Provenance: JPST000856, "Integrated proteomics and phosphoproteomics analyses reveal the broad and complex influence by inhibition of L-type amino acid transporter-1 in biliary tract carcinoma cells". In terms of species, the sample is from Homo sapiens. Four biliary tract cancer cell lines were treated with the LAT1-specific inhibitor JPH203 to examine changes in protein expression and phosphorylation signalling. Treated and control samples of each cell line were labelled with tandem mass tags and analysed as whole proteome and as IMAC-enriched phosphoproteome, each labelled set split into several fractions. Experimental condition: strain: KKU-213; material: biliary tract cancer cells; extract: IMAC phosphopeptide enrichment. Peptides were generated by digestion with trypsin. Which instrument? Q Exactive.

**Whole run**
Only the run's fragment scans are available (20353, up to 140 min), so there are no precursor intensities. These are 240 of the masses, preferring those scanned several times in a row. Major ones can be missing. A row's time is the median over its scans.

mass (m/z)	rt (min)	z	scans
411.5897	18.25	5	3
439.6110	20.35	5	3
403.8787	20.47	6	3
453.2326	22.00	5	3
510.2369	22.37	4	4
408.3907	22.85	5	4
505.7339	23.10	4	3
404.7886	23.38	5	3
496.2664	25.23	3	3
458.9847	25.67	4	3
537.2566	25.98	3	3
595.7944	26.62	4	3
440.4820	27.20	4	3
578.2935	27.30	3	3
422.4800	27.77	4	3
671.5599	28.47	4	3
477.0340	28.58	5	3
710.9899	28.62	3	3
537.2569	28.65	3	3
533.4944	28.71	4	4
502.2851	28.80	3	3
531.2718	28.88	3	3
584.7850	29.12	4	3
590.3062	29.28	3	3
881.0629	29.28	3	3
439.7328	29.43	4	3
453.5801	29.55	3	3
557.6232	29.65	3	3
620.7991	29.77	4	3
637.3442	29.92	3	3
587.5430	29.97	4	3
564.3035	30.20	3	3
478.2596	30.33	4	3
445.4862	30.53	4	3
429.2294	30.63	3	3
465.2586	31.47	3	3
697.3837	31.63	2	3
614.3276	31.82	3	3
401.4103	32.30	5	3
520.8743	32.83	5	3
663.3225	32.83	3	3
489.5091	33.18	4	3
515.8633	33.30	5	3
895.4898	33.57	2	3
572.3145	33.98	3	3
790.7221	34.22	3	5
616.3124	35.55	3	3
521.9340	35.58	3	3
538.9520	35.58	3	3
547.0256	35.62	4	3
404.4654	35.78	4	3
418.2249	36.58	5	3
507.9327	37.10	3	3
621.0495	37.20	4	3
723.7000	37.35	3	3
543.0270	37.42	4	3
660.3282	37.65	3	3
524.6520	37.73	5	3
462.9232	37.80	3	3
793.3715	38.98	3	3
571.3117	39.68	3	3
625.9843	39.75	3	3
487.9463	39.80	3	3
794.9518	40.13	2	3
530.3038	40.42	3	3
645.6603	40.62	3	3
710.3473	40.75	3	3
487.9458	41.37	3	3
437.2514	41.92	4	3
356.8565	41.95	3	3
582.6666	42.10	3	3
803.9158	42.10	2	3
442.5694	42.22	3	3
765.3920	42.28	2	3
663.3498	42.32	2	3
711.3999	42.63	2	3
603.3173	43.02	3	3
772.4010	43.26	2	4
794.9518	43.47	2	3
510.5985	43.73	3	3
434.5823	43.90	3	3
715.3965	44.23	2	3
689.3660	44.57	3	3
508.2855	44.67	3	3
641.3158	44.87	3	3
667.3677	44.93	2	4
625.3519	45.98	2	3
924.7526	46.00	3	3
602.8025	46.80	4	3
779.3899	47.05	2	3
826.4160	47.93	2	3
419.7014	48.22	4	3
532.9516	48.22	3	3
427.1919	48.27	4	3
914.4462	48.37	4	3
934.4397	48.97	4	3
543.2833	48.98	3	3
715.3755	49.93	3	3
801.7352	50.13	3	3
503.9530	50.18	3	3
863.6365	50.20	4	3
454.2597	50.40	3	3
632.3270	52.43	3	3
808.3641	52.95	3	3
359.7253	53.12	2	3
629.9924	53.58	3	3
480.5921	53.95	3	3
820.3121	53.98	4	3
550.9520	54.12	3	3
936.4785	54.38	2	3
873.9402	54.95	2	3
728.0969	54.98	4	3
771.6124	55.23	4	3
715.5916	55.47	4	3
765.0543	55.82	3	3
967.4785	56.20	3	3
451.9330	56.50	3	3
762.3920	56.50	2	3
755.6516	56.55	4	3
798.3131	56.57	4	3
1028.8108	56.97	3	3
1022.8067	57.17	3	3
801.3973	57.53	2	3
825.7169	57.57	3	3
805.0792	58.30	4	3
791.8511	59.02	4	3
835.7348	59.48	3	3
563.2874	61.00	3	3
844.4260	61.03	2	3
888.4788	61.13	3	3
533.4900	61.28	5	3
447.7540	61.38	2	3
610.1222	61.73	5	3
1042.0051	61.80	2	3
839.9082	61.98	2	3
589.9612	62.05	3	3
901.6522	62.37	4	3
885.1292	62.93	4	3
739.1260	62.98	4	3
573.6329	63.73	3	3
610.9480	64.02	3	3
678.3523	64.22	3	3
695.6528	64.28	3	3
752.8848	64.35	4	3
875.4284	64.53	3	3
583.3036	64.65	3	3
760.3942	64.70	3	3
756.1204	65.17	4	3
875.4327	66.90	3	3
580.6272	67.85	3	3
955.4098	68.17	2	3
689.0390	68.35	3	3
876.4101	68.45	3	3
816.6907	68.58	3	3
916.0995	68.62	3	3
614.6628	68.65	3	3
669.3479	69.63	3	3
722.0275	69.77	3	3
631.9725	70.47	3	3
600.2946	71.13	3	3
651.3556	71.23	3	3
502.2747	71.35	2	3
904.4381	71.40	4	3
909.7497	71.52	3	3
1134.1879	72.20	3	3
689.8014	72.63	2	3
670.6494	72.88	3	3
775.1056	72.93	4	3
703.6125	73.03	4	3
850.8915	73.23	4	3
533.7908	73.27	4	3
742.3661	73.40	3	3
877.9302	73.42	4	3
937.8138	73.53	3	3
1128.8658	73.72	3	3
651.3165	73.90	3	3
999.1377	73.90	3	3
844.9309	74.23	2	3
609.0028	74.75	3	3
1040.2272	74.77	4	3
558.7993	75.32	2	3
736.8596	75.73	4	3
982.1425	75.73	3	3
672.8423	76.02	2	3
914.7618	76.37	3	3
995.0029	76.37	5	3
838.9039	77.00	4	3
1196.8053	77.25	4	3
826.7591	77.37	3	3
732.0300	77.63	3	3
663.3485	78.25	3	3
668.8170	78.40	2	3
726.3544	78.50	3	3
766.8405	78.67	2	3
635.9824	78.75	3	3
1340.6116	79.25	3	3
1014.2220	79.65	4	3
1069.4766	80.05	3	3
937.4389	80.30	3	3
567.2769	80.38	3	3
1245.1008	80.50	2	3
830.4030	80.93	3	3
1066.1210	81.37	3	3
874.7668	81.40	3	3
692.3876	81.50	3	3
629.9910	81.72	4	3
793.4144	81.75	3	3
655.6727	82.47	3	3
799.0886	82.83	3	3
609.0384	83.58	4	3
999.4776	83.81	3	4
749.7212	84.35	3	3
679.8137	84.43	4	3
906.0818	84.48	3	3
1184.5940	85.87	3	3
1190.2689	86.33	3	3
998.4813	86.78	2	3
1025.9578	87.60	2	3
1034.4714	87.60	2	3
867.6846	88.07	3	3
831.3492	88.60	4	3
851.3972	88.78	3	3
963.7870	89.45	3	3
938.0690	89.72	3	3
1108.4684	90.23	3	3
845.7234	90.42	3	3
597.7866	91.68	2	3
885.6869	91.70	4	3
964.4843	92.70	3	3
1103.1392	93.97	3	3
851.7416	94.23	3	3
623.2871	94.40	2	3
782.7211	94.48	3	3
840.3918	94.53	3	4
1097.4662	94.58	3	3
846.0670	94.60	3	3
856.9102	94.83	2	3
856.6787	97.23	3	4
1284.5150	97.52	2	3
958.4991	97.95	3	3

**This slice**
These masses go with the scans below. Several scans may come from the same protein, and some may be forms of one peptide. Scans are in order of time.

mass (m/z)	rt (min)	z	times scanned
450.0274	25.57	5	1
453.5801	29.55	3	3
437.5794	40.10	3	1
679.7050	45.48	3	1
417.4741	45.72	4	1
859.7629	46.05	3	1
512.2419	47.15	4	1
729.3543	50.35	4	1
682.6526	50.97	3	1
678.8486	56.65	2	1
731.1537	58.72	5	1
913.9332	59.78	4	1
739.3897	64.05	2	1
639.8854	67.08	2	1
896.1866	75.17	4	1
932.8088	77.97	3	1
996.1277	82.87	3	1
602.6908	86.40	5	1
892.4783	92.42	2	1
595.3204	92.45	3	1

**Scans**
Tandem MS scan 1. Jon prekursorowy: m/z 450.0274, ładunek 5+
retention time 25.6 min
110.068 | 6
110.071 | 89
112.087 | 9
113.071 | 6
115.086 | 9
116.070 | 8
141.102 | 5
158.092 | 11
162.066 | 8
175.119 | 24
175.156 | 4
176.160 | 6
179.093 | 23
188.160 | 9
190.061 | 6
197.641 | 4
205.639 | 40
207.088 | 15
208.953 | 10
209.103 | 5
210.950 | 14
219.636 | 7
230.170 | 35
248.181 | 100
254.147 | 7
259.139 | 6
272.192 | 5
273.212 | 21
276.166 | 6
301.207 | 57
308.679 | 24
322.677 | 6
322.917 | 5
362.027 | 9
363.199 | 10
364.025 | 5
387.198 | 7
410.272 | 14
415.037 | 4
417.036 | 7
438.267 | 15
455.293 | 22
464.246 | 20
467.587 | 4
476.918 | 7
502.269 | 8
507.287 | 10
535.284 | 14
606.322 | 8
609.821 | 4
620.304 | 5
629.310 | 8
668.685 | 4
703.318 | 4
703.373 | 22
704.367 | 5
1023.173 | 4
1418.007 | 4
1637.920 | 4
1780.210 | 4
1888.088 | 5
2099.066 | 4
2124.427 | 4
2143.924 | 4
Call: (tmt)-ARAHSHEEAS(ph)RPAATSTR as its M+2 isotope, 80%; (tmt)-ARAHS(ph)HEEASRPAATSTR as its M+2 isotope, 15%
Fragment ions for the leading candidate: y1 at 175.119 | y2 at 276.166 | y3 at 363.199 | y4 at 464.246 | y5 at 535.284 | y6 at 606.322 | y7 at 703.373 | b1 at 301.207 | y1-NH3 at 158.092 | y2-NH3 at 259.139 | y12-H3PO4²⁺ at 629.310 | a1 at 273.212 | Imm-H at 110.071 | Imm-R-NH3 at 112.087 | tag ion at 230.170

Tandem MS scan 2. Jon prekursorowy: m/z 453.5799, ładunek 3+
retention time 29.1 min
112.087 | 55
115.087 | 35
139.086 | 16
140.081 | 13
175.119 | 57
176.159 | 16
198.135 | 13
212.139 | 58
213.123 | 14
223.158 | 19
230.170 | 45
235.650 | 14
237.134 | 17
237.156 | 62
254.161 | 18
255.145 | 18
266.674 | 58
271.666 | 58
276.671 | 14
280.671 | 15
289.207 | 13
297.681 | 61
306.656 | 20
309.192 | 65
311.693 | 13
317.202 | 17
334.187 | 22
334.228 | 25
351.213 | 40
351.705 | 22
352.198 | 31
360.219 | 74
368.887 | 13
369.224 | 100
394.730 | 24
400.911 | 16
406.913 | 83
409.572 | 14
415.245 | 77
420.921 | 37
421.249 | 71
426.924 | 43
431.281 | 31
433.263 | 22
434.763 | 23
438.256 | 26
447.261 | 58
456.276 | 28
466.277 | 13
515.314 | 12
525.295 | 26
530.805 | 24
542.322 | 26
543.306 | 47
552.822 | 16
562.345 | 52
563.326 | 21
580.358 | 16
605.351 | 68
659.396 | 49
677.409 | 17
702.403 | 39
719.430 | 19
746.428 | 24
Call: (tmt)-SS(ph)RPPRPPR, 85%; (tmt)-S(ph)SRPPRPPR, 10%
Fragment ions for the leading candidate: y1 at 175.119 | y3 at 369.224 | y5²⁺ at 311.693 | y6 at 719.430 | y6²⁺ at 360.219 | b1 at 317.202 | y2-H2O at 254.161 | y2-NH3 at 255.145 | y3-H2O at 351.213 | y3-NH3 at 352.198 | y5-NH3 at 605.351 | y6-NH3 at 702.403 | y6-NH3²⁺ at 351.705 | b3-H3PO4 at 542.322 | b3-H3PO4²⁺ at 271.666 | a1 at 289.207 | precursor-H3PO4³⁺ at 420.921 | Imm-R-NH3 at 112.087 | tag ion at 230.170

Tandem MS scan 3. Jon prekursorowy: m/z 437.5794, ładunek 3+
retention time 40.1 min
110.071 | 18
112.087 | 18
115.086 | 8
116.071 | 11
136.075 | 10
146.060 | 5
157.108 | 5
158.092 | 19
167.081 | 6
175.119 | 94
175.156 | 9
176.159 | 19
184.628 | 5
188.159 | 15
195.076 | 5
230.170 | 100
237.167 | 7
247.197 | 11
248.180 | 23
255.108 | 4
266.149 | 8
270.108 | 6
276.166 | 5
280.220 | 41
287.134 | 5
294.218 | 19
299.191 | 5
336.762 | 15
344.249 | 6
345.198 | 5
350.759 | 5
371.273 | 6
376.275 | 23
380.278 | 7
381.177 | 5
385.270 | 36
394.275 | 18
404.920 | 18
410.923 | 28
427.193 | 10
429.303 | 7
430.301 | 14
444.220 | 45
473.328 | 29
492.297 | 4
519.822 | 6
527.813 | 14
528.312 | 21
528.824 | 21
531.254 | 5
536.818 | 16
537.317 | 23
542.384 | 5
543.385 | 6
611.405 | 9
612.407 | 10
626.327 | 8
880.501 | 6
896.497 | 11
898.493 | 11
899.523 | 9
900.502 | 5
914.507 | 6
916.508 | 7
Call: (tmt)-K(tmt)LS(ph)PGDR, 99%
Fragment ions: y1 at 175.119 | y4 at 444.220 | b1²⁺ at 294.218 | b2²⁺ at 350.759 | y1-H2O at 157.108 | y1-NH3 at 158.092 | y4-NH3 at 427.193 | y6-H3PO4 at 626.327 | b3-H3PO4²⁺ at 385.270 | b6-H3PO4²⁺ at 519.822 | precursor-H3PO4³⁺ at 404.920 | PGD internal at 270.108 | Imm-R-NH3 at 112.087 | tag ion at 230.170

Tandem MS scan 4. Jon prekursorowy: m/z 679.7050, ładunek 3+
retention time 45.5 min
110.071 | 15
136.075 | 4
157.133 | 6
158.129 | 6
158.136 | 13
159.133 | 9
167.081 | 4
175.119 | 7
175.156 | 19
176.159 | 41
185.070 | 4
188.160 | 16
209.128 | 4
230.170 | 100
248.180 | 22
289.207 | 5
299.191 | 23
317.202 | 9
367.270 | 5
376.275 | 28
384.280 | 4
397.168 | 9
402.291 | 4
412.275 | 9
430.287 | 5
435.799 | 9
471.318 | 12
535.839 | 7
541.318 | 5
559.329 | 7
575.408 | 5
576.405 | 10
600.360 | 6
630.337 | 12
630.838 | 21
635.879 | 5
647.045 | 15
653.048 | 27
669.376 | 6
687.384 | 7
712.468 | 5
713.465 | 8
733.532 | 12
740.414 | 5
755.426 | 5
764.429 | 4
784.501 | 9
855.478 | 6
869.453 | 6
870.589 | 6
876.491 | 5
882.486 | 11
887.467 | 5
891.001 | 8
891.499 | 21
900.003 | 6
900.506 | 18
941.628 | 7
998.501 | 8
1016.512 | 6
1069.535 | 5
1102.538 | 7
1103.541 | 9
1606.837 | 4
Call: (tmt)-S(ph)IEQAEEAHK(tmt)K(tmt), 99%
Fragment ions: y1 at 376.275 | y2 at 733.532 | y2²⁺ at 367.270 | y3 at 870.589 | y3²⁺ at 435.799 | y4 at 941.628 | y4²⁺ at 471.318 | y5²⁺ at 535.839 | y6²⁺ at 600.360 | y7²⁺ at 635.879 | y9²⁺ at 764.429 | b1 at 397.168 | y9-H2O²⁺ at 755.426 | b2-H3PO4 at 412.275 | b3-H3PO4 at 541.318 | b4-H3PO4 at 669.376 | b5-H3PO4 at 740.414 | b6-H3PO4 at 869.453 | b7-H3PO4 at 998.501 | b8-H3PO4 at 1069.535 | precursor-H3PO4³⁺ at 647.045 | Imm-H at 110.071 | tag ion at 230.170

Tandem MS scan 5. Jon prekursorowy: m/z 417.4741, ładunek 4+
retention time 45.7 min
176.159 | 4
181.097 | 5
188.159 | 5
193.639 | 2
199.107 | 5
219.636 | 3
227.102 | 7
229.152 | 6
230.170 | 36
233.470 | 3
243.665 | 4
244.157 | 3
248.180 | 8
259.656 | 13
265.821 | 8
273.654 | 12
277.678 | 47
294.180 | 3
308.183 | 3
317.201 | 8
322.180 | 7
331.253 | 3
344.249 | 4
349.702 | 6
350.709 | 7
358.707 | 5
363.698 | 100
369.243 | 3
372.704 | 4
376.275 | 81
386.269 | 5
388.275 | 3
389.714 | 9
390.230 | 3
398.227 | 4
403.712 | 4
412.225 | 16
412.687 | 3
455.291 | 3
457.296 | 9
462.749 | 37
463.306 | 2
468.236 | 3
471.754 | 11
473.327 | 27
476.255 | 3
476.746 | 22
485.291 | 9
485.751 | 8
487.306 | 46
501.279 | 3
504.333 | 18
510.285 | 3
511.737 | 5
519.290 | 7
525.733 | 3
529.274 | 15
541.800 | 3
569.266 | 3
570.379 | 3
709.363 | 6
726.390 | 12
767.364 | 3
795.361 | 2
Call: (tmt)-RC(cam)PT(ph)PEIQK(tmt), 99%
Fragment ions: y1 at 376.275 | y2 at 504.333 | b1 at 386.269 | b1²⁺ at 193.639 | b2²⁺ at 273.654 | b3²⁺ at 322.180 | b4²⁺ at 412.687 | b6²⁺ at 525.733 | y2-NH3 at 487.306 | y2-NH3²⁺ at 244.157 | b2-NH3 at 529.274 | b4-H3PO4 at 726.390 | b4-H3PO4²⁺ at 363.698 | b5-H3PO4²⁺ at 412.225 | b6-H3PO4²⁺ at 476.746 | PE-CO internal at 199.107 | PE internal at 227.102 | tag ion at 230.170

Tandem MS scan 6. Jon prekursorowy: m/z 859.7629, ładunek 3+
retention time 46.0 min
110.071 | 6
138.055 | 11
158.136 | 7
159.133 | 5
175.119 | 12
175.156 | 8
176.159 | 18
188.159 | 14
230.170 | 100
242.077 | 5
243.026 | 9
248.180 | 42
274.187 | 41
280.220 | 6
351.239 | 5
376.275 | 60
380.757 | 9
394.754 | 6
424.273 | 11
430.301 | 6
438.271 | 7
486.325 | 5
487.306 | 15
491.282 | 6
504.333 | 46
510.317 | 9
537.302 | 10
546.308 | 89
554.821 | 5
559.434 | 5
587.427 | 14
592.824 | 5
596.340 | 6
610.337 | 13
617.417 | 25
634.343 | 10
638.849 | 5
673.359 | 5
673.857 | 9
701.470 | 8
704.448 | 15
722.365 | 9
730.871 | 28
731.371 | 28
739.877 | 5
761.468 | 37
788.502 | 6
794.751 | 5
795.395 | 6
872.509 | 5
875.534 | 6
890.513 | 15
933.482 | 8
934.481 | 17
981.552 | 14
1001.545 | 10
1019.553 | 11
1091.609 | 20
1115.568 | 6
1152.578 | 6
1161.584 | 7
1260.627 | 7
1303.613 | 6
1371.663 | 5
Call: (tmt)-K(tmt)NSSTDQGS(ph)DEEGSLQK(tmt), 99%
Fragment ions: y1 at 376.275 | y2 at 504.333 | y3 at 617.417 | y4 at 704.448 | y5 at 761.468 | y6 at 890.513 | y7 at 1019.553 | b1 at 587.427 | b2 at 701.470 | b2²⁺ at 351.239 | b3 at 788.502 | b3²⁺ at 394.754 | b4 at 875.534 | b4²⁺ at 438.271 | b6 at 1091.609 | b6²⁺ at 546.308 | b7²⁺ at 610.337 | b8²⁺ at 638.849 | y2-H2O at 486.325 | y2-NH3 at 487.306 | y6-H2O at 872.509 | y7-H2O at 1001.545 | y10-H3PO4 at 1260.627 | b6-H2O²⁺ at 537.302 | b9-H3PO4²⁺ at 673.359 | b10-H3PO4²⁺ at 730.871 | b11-H3PO4²⁺ at 795.395 | a1 at 559.434 | tag ion at 230.170 | b10-H3PO4²⁺ 13C at 731.371

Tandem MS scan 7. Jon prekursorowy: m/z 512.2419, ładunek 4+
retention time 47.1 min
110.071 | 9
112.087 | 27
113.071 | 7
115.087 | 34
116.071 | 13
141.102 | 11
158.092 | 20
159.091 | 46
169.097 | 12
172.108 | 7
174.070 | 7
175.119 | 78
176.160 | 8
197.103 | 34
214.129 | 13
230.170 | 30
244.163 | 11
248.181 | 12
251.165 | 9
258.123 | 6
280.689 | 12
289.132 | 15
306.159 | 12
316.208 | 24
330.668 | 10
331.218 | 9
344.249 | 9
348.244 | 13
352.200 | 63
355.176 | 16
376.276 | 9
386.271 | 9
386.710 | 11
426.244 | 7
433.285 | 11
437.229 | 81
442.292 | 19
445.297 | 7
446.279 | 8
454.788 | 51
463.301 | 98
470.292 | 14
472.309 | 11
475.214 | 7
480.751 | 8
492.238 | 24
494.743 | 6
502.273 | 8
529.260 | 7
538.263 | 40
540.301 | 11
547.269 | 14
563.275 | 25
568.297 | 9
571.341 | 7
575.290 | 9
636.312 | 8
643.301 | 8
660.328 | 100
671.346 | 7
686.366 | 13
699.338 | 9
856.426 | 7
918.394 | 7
Call: (tmt)-TRTDS(ph)TSDGRPAWMR, 55%; (tmt)-TRTDSTS(ph)DGRPAWMR, 30%; (tmt)-TRTDST(ph)SDGRPAWMR, 10%
Fragment ions for the leading candidate: y1 at 175.119 | y2 at 306.159 | y3 at 492.238 | y4 at 563.275 | y5 at 660.328 | y5²⁺ at 330.668 | y7²⁺ at 437.229 | y8²⁺ at 494.743 | y9²⁺ at 538.263 | b1 at 331.218 | b2²⁺ at 244.163 | b4²⁺ at 352.200 | y1-NH3 at 158.092 | y2-NH3 at 289.132 | y3-NH3 at 475.214 | y5-NH3 at 643.301 | y7-NH3 at 856.426 | b2-NH3 at 470.292 | b3-NH3 at 571.341 | b4-NH3 at 686.366 | b5-H3PO4²⁺ at 386.710 | b7-H3PO4²⁺ at 480.751 | PA-CO internal at 141.102 | PA internal at 169.097 | GR internal at 214.129 | AW internal at 258.123 | PAW internal at 355.176 | Imm-R-NH3 at 112.087 | Imm-W at 159.091 | tag ion at 230.170

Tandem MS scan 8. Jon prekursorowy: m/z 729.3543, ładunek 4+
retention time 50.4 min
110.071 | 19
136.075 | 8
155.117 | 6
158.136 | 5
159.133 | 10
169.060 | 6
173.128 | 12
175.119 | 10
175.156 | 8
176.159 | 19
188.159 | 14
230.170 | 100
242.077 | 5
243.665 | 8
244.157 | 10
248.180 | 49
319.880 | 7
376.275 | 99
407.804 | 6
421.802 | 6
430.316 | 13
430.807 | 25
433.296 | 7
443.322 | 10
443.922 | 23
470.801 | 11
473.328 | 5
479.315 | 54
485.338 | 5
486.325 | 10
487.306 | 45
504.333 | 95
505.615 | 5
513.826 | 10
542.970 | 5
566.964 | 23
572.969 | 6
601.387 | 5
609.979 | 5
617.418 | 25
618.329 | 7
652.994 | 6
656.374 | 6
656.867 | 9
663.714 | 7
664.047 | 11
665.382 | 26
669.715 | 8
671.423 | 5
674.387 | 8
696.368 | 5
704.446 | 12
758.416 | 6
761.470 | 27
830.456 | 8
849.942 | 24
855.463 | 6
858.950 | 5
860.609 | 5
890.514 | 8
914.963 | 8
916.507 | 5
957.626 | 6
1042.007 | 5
Call: (tmt)-VRK(tmt)N(deam)S(ph)STDQGS(ph)DEEGSLQK(tmt) as its M+1 isotope, 90%
Fragment ions: y1 at 376.275 | y2 at 504.333 | y3 at 617.418 | y4 at 704.446 | y5 at 761.470 | y6 at 890.514 | b2 at 485.338 | b3²⁺ at 421.802 | b4 at 957.626 | b4²⁺ at 479.315 | b4³⁺ at 319.880 | y2-H2O at 486.325 | y2-NH3 at 487.306 | y2-NH3²⁺ at 244.157 | b4-NH3²⁺ at 470.801 | b5-H3PO4²⁺ at 513.826 | b8-H3PO4²⁺ at 665.382 | tag ion at 230.170

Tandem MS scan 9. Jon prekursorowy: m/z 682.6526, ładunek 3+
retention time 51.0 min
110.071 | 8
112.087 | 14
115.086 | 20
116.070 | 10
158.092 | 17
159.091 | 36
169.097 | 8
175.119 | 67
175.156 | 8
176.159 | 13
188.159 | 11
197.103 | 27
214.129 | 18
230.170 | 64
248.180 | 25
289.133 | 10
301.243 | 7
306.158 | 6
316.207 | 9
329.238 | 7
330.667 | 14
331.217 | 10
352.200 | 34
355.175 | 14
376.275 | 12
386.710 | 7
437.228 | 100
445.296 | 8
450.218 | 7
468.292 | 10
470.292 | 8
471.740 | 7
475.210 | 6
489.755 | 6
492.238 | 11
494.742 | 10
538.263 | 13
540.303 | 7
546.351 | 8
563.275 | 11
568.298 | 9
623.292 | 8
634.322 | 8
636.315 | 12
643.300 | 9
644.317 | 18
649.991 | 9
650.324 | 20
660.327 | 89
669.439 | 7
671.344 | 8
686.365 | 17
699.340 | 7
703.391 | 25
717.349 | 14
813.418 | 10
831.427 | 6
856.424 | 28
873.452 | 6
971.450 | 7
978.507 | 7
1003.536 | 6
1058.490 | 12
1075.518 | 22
Call: (tmt)-TRTDSTS(ph)DGRPAWMR, 80%; (tmt)-TRTDS(ph)TSDGRPAWMR, 15%
Fragment ions for the leading candidate: y1 at 175.119 | y2 at 306.158 | y3 at 492.238 | y4 at 563.275 | y5 at 660.327 | y5²⁺ at 330.667 | y7 at 873.452 | y7²⁺ at 437.228 | y8²⁺ at 494.742 | b1 at 331.217 | b4 at 703.391 | b4²⁺ at 352.200 | y1-NH3 at 158.092 | y2-NH3 at 289.133 | y3-NH3 at 475.210 | y5-NH3 at 643.300 | y7-NH3 at 856.424 | y8-NH3 at 971.450 | y11-H3PO4²⁺ at 623.292 | b2-NH3 at 470.292 | b4-NH3 at 686.365 | b5-H2O²⁺ at 386.710 | b8-H3PO4 at 1075.518 | b8-H3PO4²⁺ at 538.263 | precursor-H3PO4³⁺ at 649.991 | PA internal at 169.097 | GR internal at 214.129 | PAW internal at 355.175 | Imm-R-NH3 at 112.087 | Imm-W at 159.091 | tag ion at 230.170

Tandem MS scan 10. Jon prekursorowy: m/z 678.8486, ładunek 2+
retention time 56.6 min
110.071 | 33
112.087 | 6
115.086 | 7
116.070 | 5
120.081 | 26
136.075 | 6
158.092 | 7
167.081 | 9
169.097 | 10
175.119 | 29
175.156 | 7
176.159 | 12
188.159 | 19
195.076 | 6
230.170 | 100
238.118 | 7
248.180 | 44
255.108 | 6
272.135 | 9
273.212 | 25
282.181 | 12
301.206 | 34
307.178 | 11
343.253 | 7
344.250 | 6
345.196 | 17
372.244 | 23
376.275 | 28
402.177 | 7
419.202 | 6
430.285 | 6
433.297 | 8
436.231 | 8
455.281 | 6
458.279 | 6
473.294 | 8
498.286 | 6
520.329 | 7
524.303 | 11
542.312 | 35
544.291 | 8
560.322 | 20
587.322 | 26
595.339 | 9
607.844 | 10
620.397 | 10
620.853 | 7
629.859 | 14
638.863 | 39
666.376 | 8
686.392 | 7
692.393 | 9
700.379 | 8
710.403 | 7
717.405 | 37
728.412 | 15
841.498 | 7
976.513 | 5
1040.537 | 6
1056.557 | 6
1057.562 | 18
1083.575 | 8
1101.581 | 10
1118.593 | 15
Call: (tmt)-AATS(ph)PALFNR, 95%
Fragment ions: y1 at 175.119 | y3 at 436.231 | y6 at 717.405 | b1 at 301.206 | b2 at 372.244 | b3 at 473.294 | y1-NH3 at 158.092 | y2-NH3 at 272.135 | y3-NH3 at 419.202 | y6-NH3 at 700.379 | b3-H2O at 455.281 | b4-H3PO4 at 542.312 | b6-H3PO4 at 710.403 | a1 at 273.212 | a2 at 344.250 | precursor-H3PO4²⁺ at 629.859 | PAL internal at 282.181 | Imm-R-NH3 at 112.087 | Imm-F at 120.081 | tag ion at 230.170

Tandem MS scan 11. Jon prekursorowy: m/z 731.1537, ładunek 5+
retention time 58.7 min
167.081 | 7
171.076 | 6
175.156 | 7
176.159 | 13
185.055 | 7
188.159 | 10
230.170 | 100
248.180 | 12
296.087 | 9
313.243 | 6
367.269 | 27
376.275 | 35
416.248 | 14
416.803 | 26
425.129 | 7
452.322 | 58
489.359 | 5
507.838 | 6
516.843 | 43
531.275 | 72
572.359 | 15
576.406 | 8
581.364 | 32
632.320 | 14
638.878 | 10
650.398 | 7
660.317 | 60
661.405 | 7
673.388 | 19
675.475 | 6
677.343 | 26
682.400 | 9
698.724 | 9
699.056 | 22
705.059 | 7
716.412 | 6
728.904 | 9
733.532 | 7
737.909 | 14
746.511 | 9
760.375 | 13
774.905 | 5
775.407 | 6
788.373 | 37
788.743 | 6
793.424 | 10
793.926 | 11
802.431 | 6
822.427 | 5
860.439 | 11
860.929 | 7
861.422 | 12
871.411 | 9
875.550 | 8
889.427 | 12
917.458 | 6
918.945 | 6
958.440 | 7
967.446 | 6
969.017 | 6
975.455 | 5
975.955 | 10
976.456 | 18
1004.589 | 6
Call: (tmt)-WDEQTSNTK(tmt)GDDDEES(ph)DEEAVK(tmt)K(tmt), 99%
Fragment ions: y1 at 376.275 | y2 at 733.532 | y2²⁺ at 367.269 | y3²⁺ at 416.803 | y4²⁺ at 452.322 | y5²⁺ at 516.843 | y6²⁺ at 581.364 | y7²⁺ at 638.878 | b1 at 416.248 | b2 at 531.275 | b3 at 660.317 | b4 at 788.373 | b5 at 889.427 | b6 at 976.456 | b9²⁺ at 774.905 | b11²⁺ at 860.929 | b13²⁺ at 975.955 | y5-H2O²⁺ at 507.838 | y6-H2O²⁺ at 572.359 | y8-H3PO4²⁺ at 673.388 | y9-H3PO4²⁺ at 737.909 | y10-H3PO4²⁺ at 802.431 | y12-H3PO4²⁺ at 917.458 | b5-H2O at 871.411 | b6-H2O at 958.440 | b13-NH3²⁺ at 967.446 | a3 at 632.320 | a4 at 760.375 | a5 at 861.422 | tag ion at 230.170 | b9²⁺ 13C at 775.407

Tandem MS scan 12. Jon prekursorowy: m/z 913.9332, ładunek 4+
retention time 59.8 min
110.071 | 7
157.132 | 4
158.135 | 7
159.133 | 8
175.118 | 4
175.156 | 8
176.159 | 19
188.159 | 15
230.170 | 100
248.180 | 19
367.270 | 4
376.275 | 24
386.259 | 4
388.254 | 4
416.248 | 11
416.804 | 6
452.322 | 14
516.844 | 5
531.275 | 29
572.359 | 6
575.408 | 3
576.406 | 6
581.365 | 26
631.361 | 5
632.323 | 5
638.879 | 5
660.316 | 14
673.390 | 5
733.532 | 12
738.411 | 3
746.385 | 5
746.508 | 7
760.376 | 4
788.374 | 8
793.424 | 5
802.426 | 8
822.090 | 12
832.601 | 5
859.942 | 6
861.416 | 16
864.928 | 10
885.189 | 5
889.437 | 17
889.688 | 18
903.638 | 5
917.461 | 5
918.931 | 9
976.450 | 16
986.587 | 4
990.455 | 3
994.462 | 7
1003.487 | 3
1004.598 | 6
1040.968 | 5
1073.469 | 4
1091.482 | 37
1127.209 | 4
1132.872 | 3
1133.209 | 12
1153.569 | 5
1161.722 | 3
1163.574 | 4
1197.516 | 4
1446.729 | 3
Call: (tmt)-WDEQTSNTK(tmt)GDDDEES(ph)DEEAVK(tmt)K(tmt) as its M+1 isotope, 98%
Fragment ions: y1 at 376.275 | y2 at 733.532 | y2²⁺ at 367.270 | y3 at 832.601 | y3²⁺ at 416.804 | y4 at 903.638 | y4²⁺ at 452.322 | y5²⁺ at 516.844 | y6 at 1161.722 | y6²⁺ at 581.365 | y7²⁺ at 638.879 | b1 at 416.248 | b2 at 531.275 | b3 at 660.316 | b4 at 788.374 | b6 at 976.450 | y6-H2O²⁺ at 572.359 | y8-H3PO4²⁺ at 673.390 | y10-H3PO4²⁺ at 802.426 | y11-H3PO4²⁺ at 859.942 | y12-H3PO4²⁺ at 917.461 | y14-H3PO4²⁺ at 1003.487 | b7-NH3 at 1073.469 | a1 at 388.254 | a3 at 632.323 | a4 at 760.376 | TK(tmt)GD internal at 631.361 | tag ion at 230.170

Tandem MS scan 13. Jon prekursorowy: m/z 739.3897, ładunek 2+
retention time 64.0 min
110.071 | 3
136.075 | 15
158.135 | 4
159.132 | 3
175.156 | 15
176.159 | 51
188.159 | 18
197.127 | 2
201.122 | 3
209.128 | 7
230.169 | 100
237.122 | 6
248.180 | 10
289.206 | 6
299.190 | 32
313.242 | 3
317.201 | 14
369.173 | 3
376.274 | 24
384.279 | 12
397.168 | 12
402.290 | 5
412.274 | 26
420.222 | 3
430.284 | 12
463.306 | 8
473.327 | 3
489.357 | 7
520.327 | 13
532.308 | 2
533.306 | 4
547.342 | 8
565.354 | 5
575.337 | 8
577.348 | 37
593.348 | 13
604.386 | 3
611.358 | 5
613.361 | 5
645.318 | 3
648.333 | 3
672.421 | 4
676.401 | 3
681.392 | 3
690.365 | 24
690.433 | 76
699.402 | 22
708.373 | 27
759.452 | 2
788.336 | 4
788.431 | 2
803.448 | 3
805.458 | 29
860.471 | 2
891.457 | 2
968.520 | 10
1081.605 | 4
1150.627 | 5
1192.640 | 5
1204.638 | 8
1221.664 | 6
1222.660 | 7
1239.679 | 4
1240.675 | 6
Call: (tmt)-S(ph)YIRESGK(tmt), 55%; something else, 45%
Fragment ions: y1 at 376.274 | y3 at 520.327 | b1 at 397.168 | y7-H2O²⁺ at 532.308 | b3-H3PO4 at 575.337 | b5-H3PO4 at 860.471 | a1 at 369.173 | a3 at 645.318 | Imm-Y at 136.075 | tag ion at 230.169

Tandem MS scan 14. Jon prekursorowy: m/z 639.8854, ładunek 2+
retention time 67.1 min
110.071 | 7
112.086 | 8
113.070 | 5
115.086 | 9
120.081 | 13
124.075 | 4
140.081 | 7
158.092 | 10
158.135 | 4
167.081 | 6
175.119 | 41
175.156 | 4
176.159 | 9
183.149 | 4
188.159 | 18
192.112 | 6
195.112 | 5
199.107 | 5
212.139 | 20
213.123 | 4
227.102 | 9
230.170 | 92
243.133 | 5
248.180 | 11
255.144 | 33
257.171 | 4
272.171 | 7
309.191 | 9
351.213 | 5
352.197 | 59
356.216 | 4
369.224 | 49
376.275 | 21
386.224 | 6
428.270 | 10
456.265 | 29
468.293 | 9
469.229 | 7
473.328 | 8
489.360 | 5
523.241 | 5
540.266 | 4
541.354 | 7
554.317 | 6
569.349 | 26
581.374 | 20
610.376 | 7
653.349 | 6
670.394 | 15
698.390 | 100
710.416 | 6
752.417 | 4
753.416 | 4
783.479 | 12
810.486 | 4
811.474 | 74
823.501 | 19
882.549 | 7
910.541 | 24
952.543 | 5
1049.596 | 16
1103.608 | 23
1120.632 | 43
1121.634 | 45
Call: (tmt)-SSRPPRPPR, 40%; something else, 60%
Fragment ions: y1 at 175.119 | y2 at 272.171 | y3 at 369.224 | b6 at 910.541 | y1-NH3 at 158.092 | y2-NH3 at 255.144 | y3-H2O at 351.213 | y3-NH3 at 352.197 | b2-H2O at 386.224 | a6 at 882.549 | Imm-R-NH3 at 112.086 | tag ion at 230.170

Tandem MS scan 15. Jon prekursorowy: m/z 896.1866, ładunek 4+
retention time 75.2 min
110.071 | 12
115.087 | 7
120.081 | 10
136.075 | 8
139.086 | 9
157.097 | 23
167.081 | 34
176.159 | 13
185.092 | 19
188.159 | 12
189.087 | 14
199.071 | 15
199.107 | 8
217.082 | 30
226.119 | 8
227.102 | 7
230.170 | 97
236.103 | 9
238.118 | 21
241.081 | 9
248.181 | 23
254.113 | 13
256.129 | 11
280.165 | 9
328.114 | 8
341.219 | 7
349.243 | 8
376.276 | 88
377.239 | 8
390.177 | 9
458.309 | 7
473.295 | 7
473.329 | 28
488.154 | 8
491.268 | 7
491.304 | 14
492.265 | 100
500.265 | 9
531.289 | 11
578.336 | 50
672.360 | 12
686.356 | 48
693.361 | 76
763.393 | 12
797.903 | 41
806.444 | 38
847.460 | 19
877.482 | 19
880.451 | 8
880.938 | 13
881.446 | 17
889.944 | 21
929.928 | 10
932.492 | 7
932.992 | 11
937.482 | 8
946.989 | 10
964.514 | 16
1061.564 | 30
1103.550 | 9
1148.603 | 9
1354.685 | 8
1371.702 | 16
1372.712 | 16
Call: (tmt)-FDPC(cam)RPQLQPGS(ph)PSLVSEESPSAIDSDK(tmt), 98%
Fragment ions: y1 at 376.276 | y2 at 491.304 | y3 at 578.336 | y4 at 693.361 | y5 at 806.444 | y6 at 877.482 | y7 at 964.514 | y8 at 1061.564 | y8²⁺ at 531.289 | y9 at 1148.603 | b1 at 377.239 | b2 at 492.265 | b9 at 1371.702 | b9²⁺ at 686.356 | b11²⁺ at 763.393 | y2-H2O at 473.295 | b9-NH3 at 1354.685 | b12-H3PO4²⁺ at 797.903 | b14-H3PO4²⁺ at 889.944 | b14-H2O²⁺ at 929.928 | a1 at 349.243 | PS-CO internal at 157.097 | PS-H2O internal at 167.081 | PS internal at 185.092 | SE-CO internal at 189.087 | SE-H2O internal at 199.071 | SE internal at 217.082 | PQ internal at 226.119 | PSA-H2O internal at 238.118 | PSA internal at 256.129 | Imm-F at 120.081 | tag ion at 230.170 | b9 13C at 1372.712

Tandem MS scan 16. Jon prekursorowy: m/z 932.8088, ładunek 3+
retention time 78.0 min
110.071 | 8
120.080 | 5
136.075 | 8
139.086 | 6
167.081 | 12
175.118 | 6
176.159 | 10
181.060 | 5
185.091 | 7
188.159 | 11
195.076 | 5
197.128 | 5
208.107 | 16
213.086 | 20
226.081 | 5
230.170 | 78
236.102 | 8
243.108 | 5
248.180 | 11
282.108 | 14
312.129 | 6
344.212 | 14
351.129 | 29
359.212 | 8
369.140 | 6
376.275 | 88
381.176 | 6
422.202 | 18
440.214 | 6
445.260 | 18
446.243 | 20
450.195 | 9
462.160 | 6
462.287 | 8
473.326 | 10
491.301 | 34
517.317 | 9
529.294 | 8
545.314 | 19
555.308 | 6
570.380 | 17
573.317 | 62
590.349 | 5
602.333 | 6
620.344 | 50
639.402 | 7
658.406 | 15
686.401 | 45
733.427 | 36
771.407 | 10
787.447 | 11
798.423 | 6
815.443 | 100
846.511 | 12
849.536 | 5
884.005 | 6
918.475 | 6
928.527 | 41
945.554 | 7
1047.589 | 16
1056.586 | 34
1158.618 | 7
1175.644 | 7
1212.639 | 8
Call: (tmt)-NTQIELQSS(ph)PDVQNSLLEDK(tmt), 75%; (tmt)-NTQIELQS(ph)SPDVQNSLLEDK(tmt), 20%
Fragment ions for the leading candidate: y1 at 376.275 | y2 at 491.301 | y3 at 620.344 | y4 at 733.427 | y5 at 846.511 | y7 at 1047.589 | y8 at 1175.644 | b1 at 344.212 | b2 at 445.260 | b3 at 573.317 | b4 at 686.401 | b5 at 815.443 | b6 at 928.527 | b7 at 1056.586 | y3-H2O at 602.333 | y8-NH3 at 1158.618 | b3-H2O at 555.308 | b5-NH3 at 798.423 | b9-H3PO4 at 1212.639 | a4 at 658.406 | a5 at 787.447 | PD-CO internal at 185.091 | PD internal at 213.086 | QN internal at 243.108 | PDVQ internal at 440.214 | tag ion at 230.170

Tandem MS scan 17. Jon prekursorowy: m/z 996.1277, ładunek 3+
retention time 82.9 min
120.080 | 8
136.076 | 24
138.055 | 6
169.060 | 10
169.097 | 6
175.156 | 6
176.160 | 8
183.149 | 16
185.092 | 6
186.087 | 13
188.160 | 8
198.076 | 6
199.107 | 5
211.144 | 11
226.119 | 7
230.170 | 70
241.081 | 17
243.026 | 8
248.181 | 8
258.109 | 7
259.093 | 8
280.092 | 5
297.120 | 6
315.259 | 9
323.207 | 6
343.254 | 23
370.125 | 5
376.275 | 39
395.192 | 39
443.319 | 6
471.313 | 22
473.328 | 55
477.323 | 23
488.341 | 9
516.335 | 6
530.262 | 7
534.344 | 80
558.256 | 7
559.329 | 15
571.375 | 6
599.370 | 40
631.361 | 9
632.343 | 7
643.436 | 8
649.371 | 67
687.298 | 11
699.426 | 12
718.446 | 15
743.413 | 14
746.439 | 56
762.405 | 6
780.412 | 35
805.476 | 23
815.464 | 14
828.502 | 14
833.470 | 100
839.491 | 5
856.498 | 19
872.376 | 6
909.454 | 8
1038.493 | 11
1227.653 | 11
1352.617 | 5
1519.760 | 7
Call: (tmt)-LQQFSPLS(ph)DYEGQEEEM(ox)N(deam)GTK(tmt) as its M+1 isotope, 90%
Fragment ions: y1 at 376.275 | y2 at 477.323 | y3 at 534.344 | y4 at 649.371 | b1 at 343.254 | b2 at 471.313 | b3 at 599.370 | b4 at 746.439 | b5 at 833.470 | y3-H2O at 516.335 | y4-H2O at 631.361 | y4-NH3 at 632.343 | b5-H2O at 815.464 | b9-H3PO4 at 1227.653 | b11-H3PO4 at 1519.760 | a1 at 315.259 | a2 at 443.319 | a3 at 571.375 | a4 at 718.446 | a5 at 805.476 | PL-CO internal at 183.149 | SP internal at 185.092 | GQ internal at 186.087 | PL internal at 211.144 | EE-H2O internal at 241.081 | QE internal at 258.109 | EE internal at 259.093 | Imm-F at 120.080 | Imm-Y at 136.076 | tag ion at 230.170

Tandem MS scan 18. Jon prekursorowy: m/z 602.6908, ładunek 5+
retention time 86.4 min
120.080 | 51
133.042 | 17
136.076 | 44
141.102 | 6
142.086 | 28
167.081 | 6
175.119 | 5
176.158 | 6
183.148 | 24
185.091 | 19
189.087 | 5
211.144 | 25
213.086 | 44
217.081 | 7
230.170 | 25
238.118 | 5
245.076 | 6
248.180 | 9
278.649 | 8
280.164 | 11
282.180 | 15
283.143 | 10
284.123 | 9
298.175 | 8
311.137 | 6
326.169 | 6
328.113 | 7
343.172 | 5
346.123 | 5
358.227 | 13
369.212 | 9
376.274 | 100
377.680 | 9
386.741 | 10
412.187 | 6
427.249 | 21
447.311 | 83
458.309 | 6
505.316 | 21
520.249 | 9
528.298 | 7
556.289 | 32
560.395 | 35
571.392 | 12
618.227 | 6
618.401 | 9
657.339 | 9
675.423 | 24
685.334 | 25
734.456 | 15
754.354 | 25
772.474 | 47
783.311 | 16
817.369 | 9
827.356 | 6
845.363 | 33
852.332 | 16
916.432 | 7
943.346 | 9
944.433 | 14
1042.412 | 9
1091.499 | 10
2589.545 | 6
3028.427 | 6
Call: (tmt)-AGS(ph)EEC(cam)VFYTDETASPLAPDLAK(tmt), 99%
Fragment ions: y1 at 376.274 | y2 at 447.311 | y3 at 560.395 | y4 at 675.423 | y5 at 772.474 | y5²⁺ at 386.741 | b2 at 358.227 | b5 at 783.311 | b6 at 943.346 | b7 at 1042.412 | b3-H3PO4 at 427.249 | b4-H3PO4 at 556.289 | b5-H3PO4 at 685.334 | b6-H3PO4 at 845.363 | b7-H3PO4 at 944.433 | b8-H3PO4 at 1091.499 | SP-H2O internal at 167.081 | PL-CO internal at 183.148 | SP internal at 185.091 | TD-CO internal at 189.087 | PL internal at 211.144 | PD internal at 213.086 | TD internal at 217.081 | DE internal at 245.076 | SPL-H2O internal at 280.164 | PLA internal at 282.180 | FY-CO internal at 283.143 | APD internal at 284.123 | SPL internal at 298.175 | FY internal at 311.137 | PDL internal at 326.169 | TDE-H2O internal at 328.113 | TDE internal at 346.123 | ASPL internal at 369.212 | FYT internal at 412.187 | Imm-F at 120.080 | Imm-C(cam) at 133.042 | Imm-Y at 136.076 | tag ion at 230.170

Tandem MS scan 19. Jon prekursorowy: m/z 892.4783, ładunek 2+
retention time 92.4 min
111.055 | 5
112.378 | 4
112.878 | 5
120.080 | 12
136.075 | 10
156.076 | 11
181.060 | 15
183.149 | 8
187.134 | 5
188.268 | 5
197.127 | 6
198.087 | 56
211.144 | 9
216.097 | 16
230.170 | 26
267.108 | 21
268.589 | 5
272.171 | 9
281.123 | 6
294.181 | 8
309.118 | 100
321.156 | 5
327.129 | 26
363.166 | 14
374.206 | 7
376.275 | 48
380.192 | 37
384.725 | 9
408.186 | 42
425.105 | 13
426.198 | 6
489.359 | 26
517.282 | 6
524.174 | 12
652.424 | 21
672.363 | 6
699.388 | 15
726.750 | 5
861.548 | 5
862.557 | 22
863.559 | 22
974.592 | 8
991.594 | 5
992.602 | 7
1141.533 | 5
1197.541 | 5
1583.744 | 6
Call: (ac)-SS(ph)QVVGIEPLYIK(tmt), 60%; (ac)-S(ph)SQVVGIEPLYIK(tmt), 40%
Fragment ions for the leading candidate: y1 at 376.275 | y2 at 489.359 | y3 at 652.424 | y5 at 862.557 | y6 at 991.594 | b3 at 425.105 | b4 at 524.174 | b3-H3PO4 at 327.129 | b4-H3PO4 at 426.198 | PLY internal at 374.206 | Imm-Y at 136.075 | tag ion at 230.170 | y5 13C at 863.559

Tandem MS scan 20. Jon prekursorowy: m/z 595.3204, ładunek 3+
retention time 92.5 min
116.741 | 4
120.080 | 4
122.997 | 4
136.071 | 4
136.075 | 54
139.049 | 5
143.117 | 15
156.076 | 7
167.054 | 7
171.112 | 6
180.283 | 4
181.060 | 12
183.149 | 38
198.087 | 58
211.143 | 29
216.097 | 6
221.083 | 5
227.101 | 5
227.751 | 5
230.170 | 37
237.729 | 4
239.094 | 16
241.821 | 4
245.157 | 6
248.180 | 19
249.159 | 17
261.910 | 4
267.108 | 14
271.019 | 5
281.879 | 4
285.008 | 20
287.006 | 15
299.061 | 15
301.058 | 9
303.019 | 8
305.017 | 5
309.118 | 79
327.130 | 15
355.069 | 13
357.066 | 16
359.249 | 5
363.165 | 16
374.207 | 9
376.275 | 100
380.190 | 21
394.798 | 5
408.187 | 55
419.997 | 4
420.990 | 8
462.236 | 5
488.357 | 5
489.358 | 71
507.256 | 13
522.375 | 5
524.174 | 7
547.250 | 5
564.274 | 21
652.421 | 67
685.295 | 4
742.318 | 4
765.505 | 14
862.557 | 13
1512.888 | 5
Call: (ac)-SS(ph)QVVGIEPLYIK(tmt), 80%; (ac)-S(ph)SQVVGIEPLYIK(tmt), 15%
Fragment ions for the leading candidate: y1 at 376.275 | y2 at 489.358 | y3 at 652.421 | y4 at 765.505 | y5 at 862.557 | b4 at 524.174 | y1-NH3 at 359.249 | b3-H3PO4 at 327.130 | PLY internal at 374.207 | Imm-Y at 136.075 | tag ion at 230.170

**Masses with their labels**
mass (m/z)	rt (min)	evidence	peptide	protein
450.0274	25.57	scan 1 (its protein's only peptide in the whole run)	(tmt)-ARAHSHEEAS(ph)RPAATSTR as its M+2 isotope (site uncertain)	SIPA1 (rests on one peptide)
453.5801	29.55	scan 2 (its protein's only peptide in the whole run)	(tmt)-SS(ph)RPPRPPR (site uncertain)	SAXO3 (rests on one peptide)
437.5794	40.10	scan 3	(tmt)-K(tmt)LS(ph)PGDR	HIVEP2
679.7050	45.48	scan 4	(tmt)-S(ph)IEQAEEAHK(tmt)K(tmt)	HIVEP2
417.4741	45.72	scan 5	(tmt)-RC(cam)PT(ph)PEIQK(tmt)	USP8
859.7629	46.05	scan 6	(tmt)-K(tmt)NSSTDQGS(ph)DEEGSLQK(tmt)	GTF3C1
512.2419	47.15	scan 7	(tmt)-TRTDS(ph)TSDGRPAWMR (site uncertain)	DYNC1H1
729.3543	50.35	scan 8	(tmt)-VRK(tmt)N(deam)S(ph)STDQGS(ph)DEEGSLQK(tmt) as its M+1 isotope	GTF3C1
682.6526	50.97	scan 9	(tmt)-TRTDSTS(ph)DGRPAWMR (site uncertain)	DYNC1H1
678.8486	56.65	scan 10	(tmt)-AATS(ph)PALFNR	DYNC1H1
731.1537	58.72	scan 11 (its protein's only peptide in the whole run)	(tmt)-WDEQTSNTK(tmt)GDDDEES(ph)DEEAVK(tmt)K(tmt)	PRPF3 (rests on one peptide)
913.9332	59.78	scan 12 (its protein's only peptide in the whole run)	(tmt)-WDEQTSNTK(tmt)GDDDEES(ph)DEEAVK(tmt)K(tmt) as its M+1 isotope	PRPF3 (rests on one peptide)
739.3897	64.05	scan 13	(tmt)-S(ph)YIRESGK(tmt) (uncertain)	DYNC1H1, if the peptide is right
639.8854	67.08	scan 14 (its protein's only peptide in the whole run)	(tmt)-SSRPPRPPR (only a guess)	SAXO3, if the peptide is right (rests on one peptide)
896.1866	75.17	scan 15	(tmt)-FDPC(cam)RPQLQPGS(ph)PSLVSEESPSAIDSDK(tmt)	HIVEP2
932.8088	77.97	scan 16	(tmt)-NTQIELQSS(ph)PDVQNSLLEDK(tmt) (site uncertain)	TASOR
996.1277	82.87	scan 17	(tmt)-LQQFSPLS(ph)DYEGQEEEM(ox)N(deam)GTK(tmt) as its M+1 isotope	TASOR
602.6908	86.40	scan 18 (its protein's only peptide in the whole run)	(tmt)-AGS(ph)EEC(cam)VFYTDETASPLAPDLAK(tmt)	MTSS2 (rests on one peptide)
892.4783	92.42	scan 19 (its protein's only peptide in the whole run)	(ac)-SS(ph)QVVGIEPLYIK(tmt) (site uncertain)	ESRRA (rests on one peptide)
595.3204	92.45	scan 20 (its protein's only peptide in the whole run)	(ac)-SS(ph)QVVGIEPLYIK(tmt) (site uncertain)	ESRRA (rests on one peptide)

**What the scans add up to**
- Scans 3, 4 and 15: 3 peptides of Transcription factor HIVEP2 (HIVEP2, P31629). These scans cover residues 169-179, 627-633 and 758-785 of its 2446 residues.
- Scans 6 and 8: 2 peptides of General transcription factor 3C polypeptide 1 (GTF3C1, Q12789). These scans cover residues 1058-1076 of its 2109 residues.
- Scans 7, 9 and 10: 2 peptides of Cytoplasmic dynein 1 heavy chain 1 (DYNC1H1, Q14204). These scans cover residues 3079-3088 and 4364-4378 of its 4646 residues. Scan 13 may belong here too.
- Scans 16 and 17: 2 peptides of Protein TASOR (TASOR, Q9UK61). These scans cover residues 629-649 and 1544-1563 of its 1670 residues.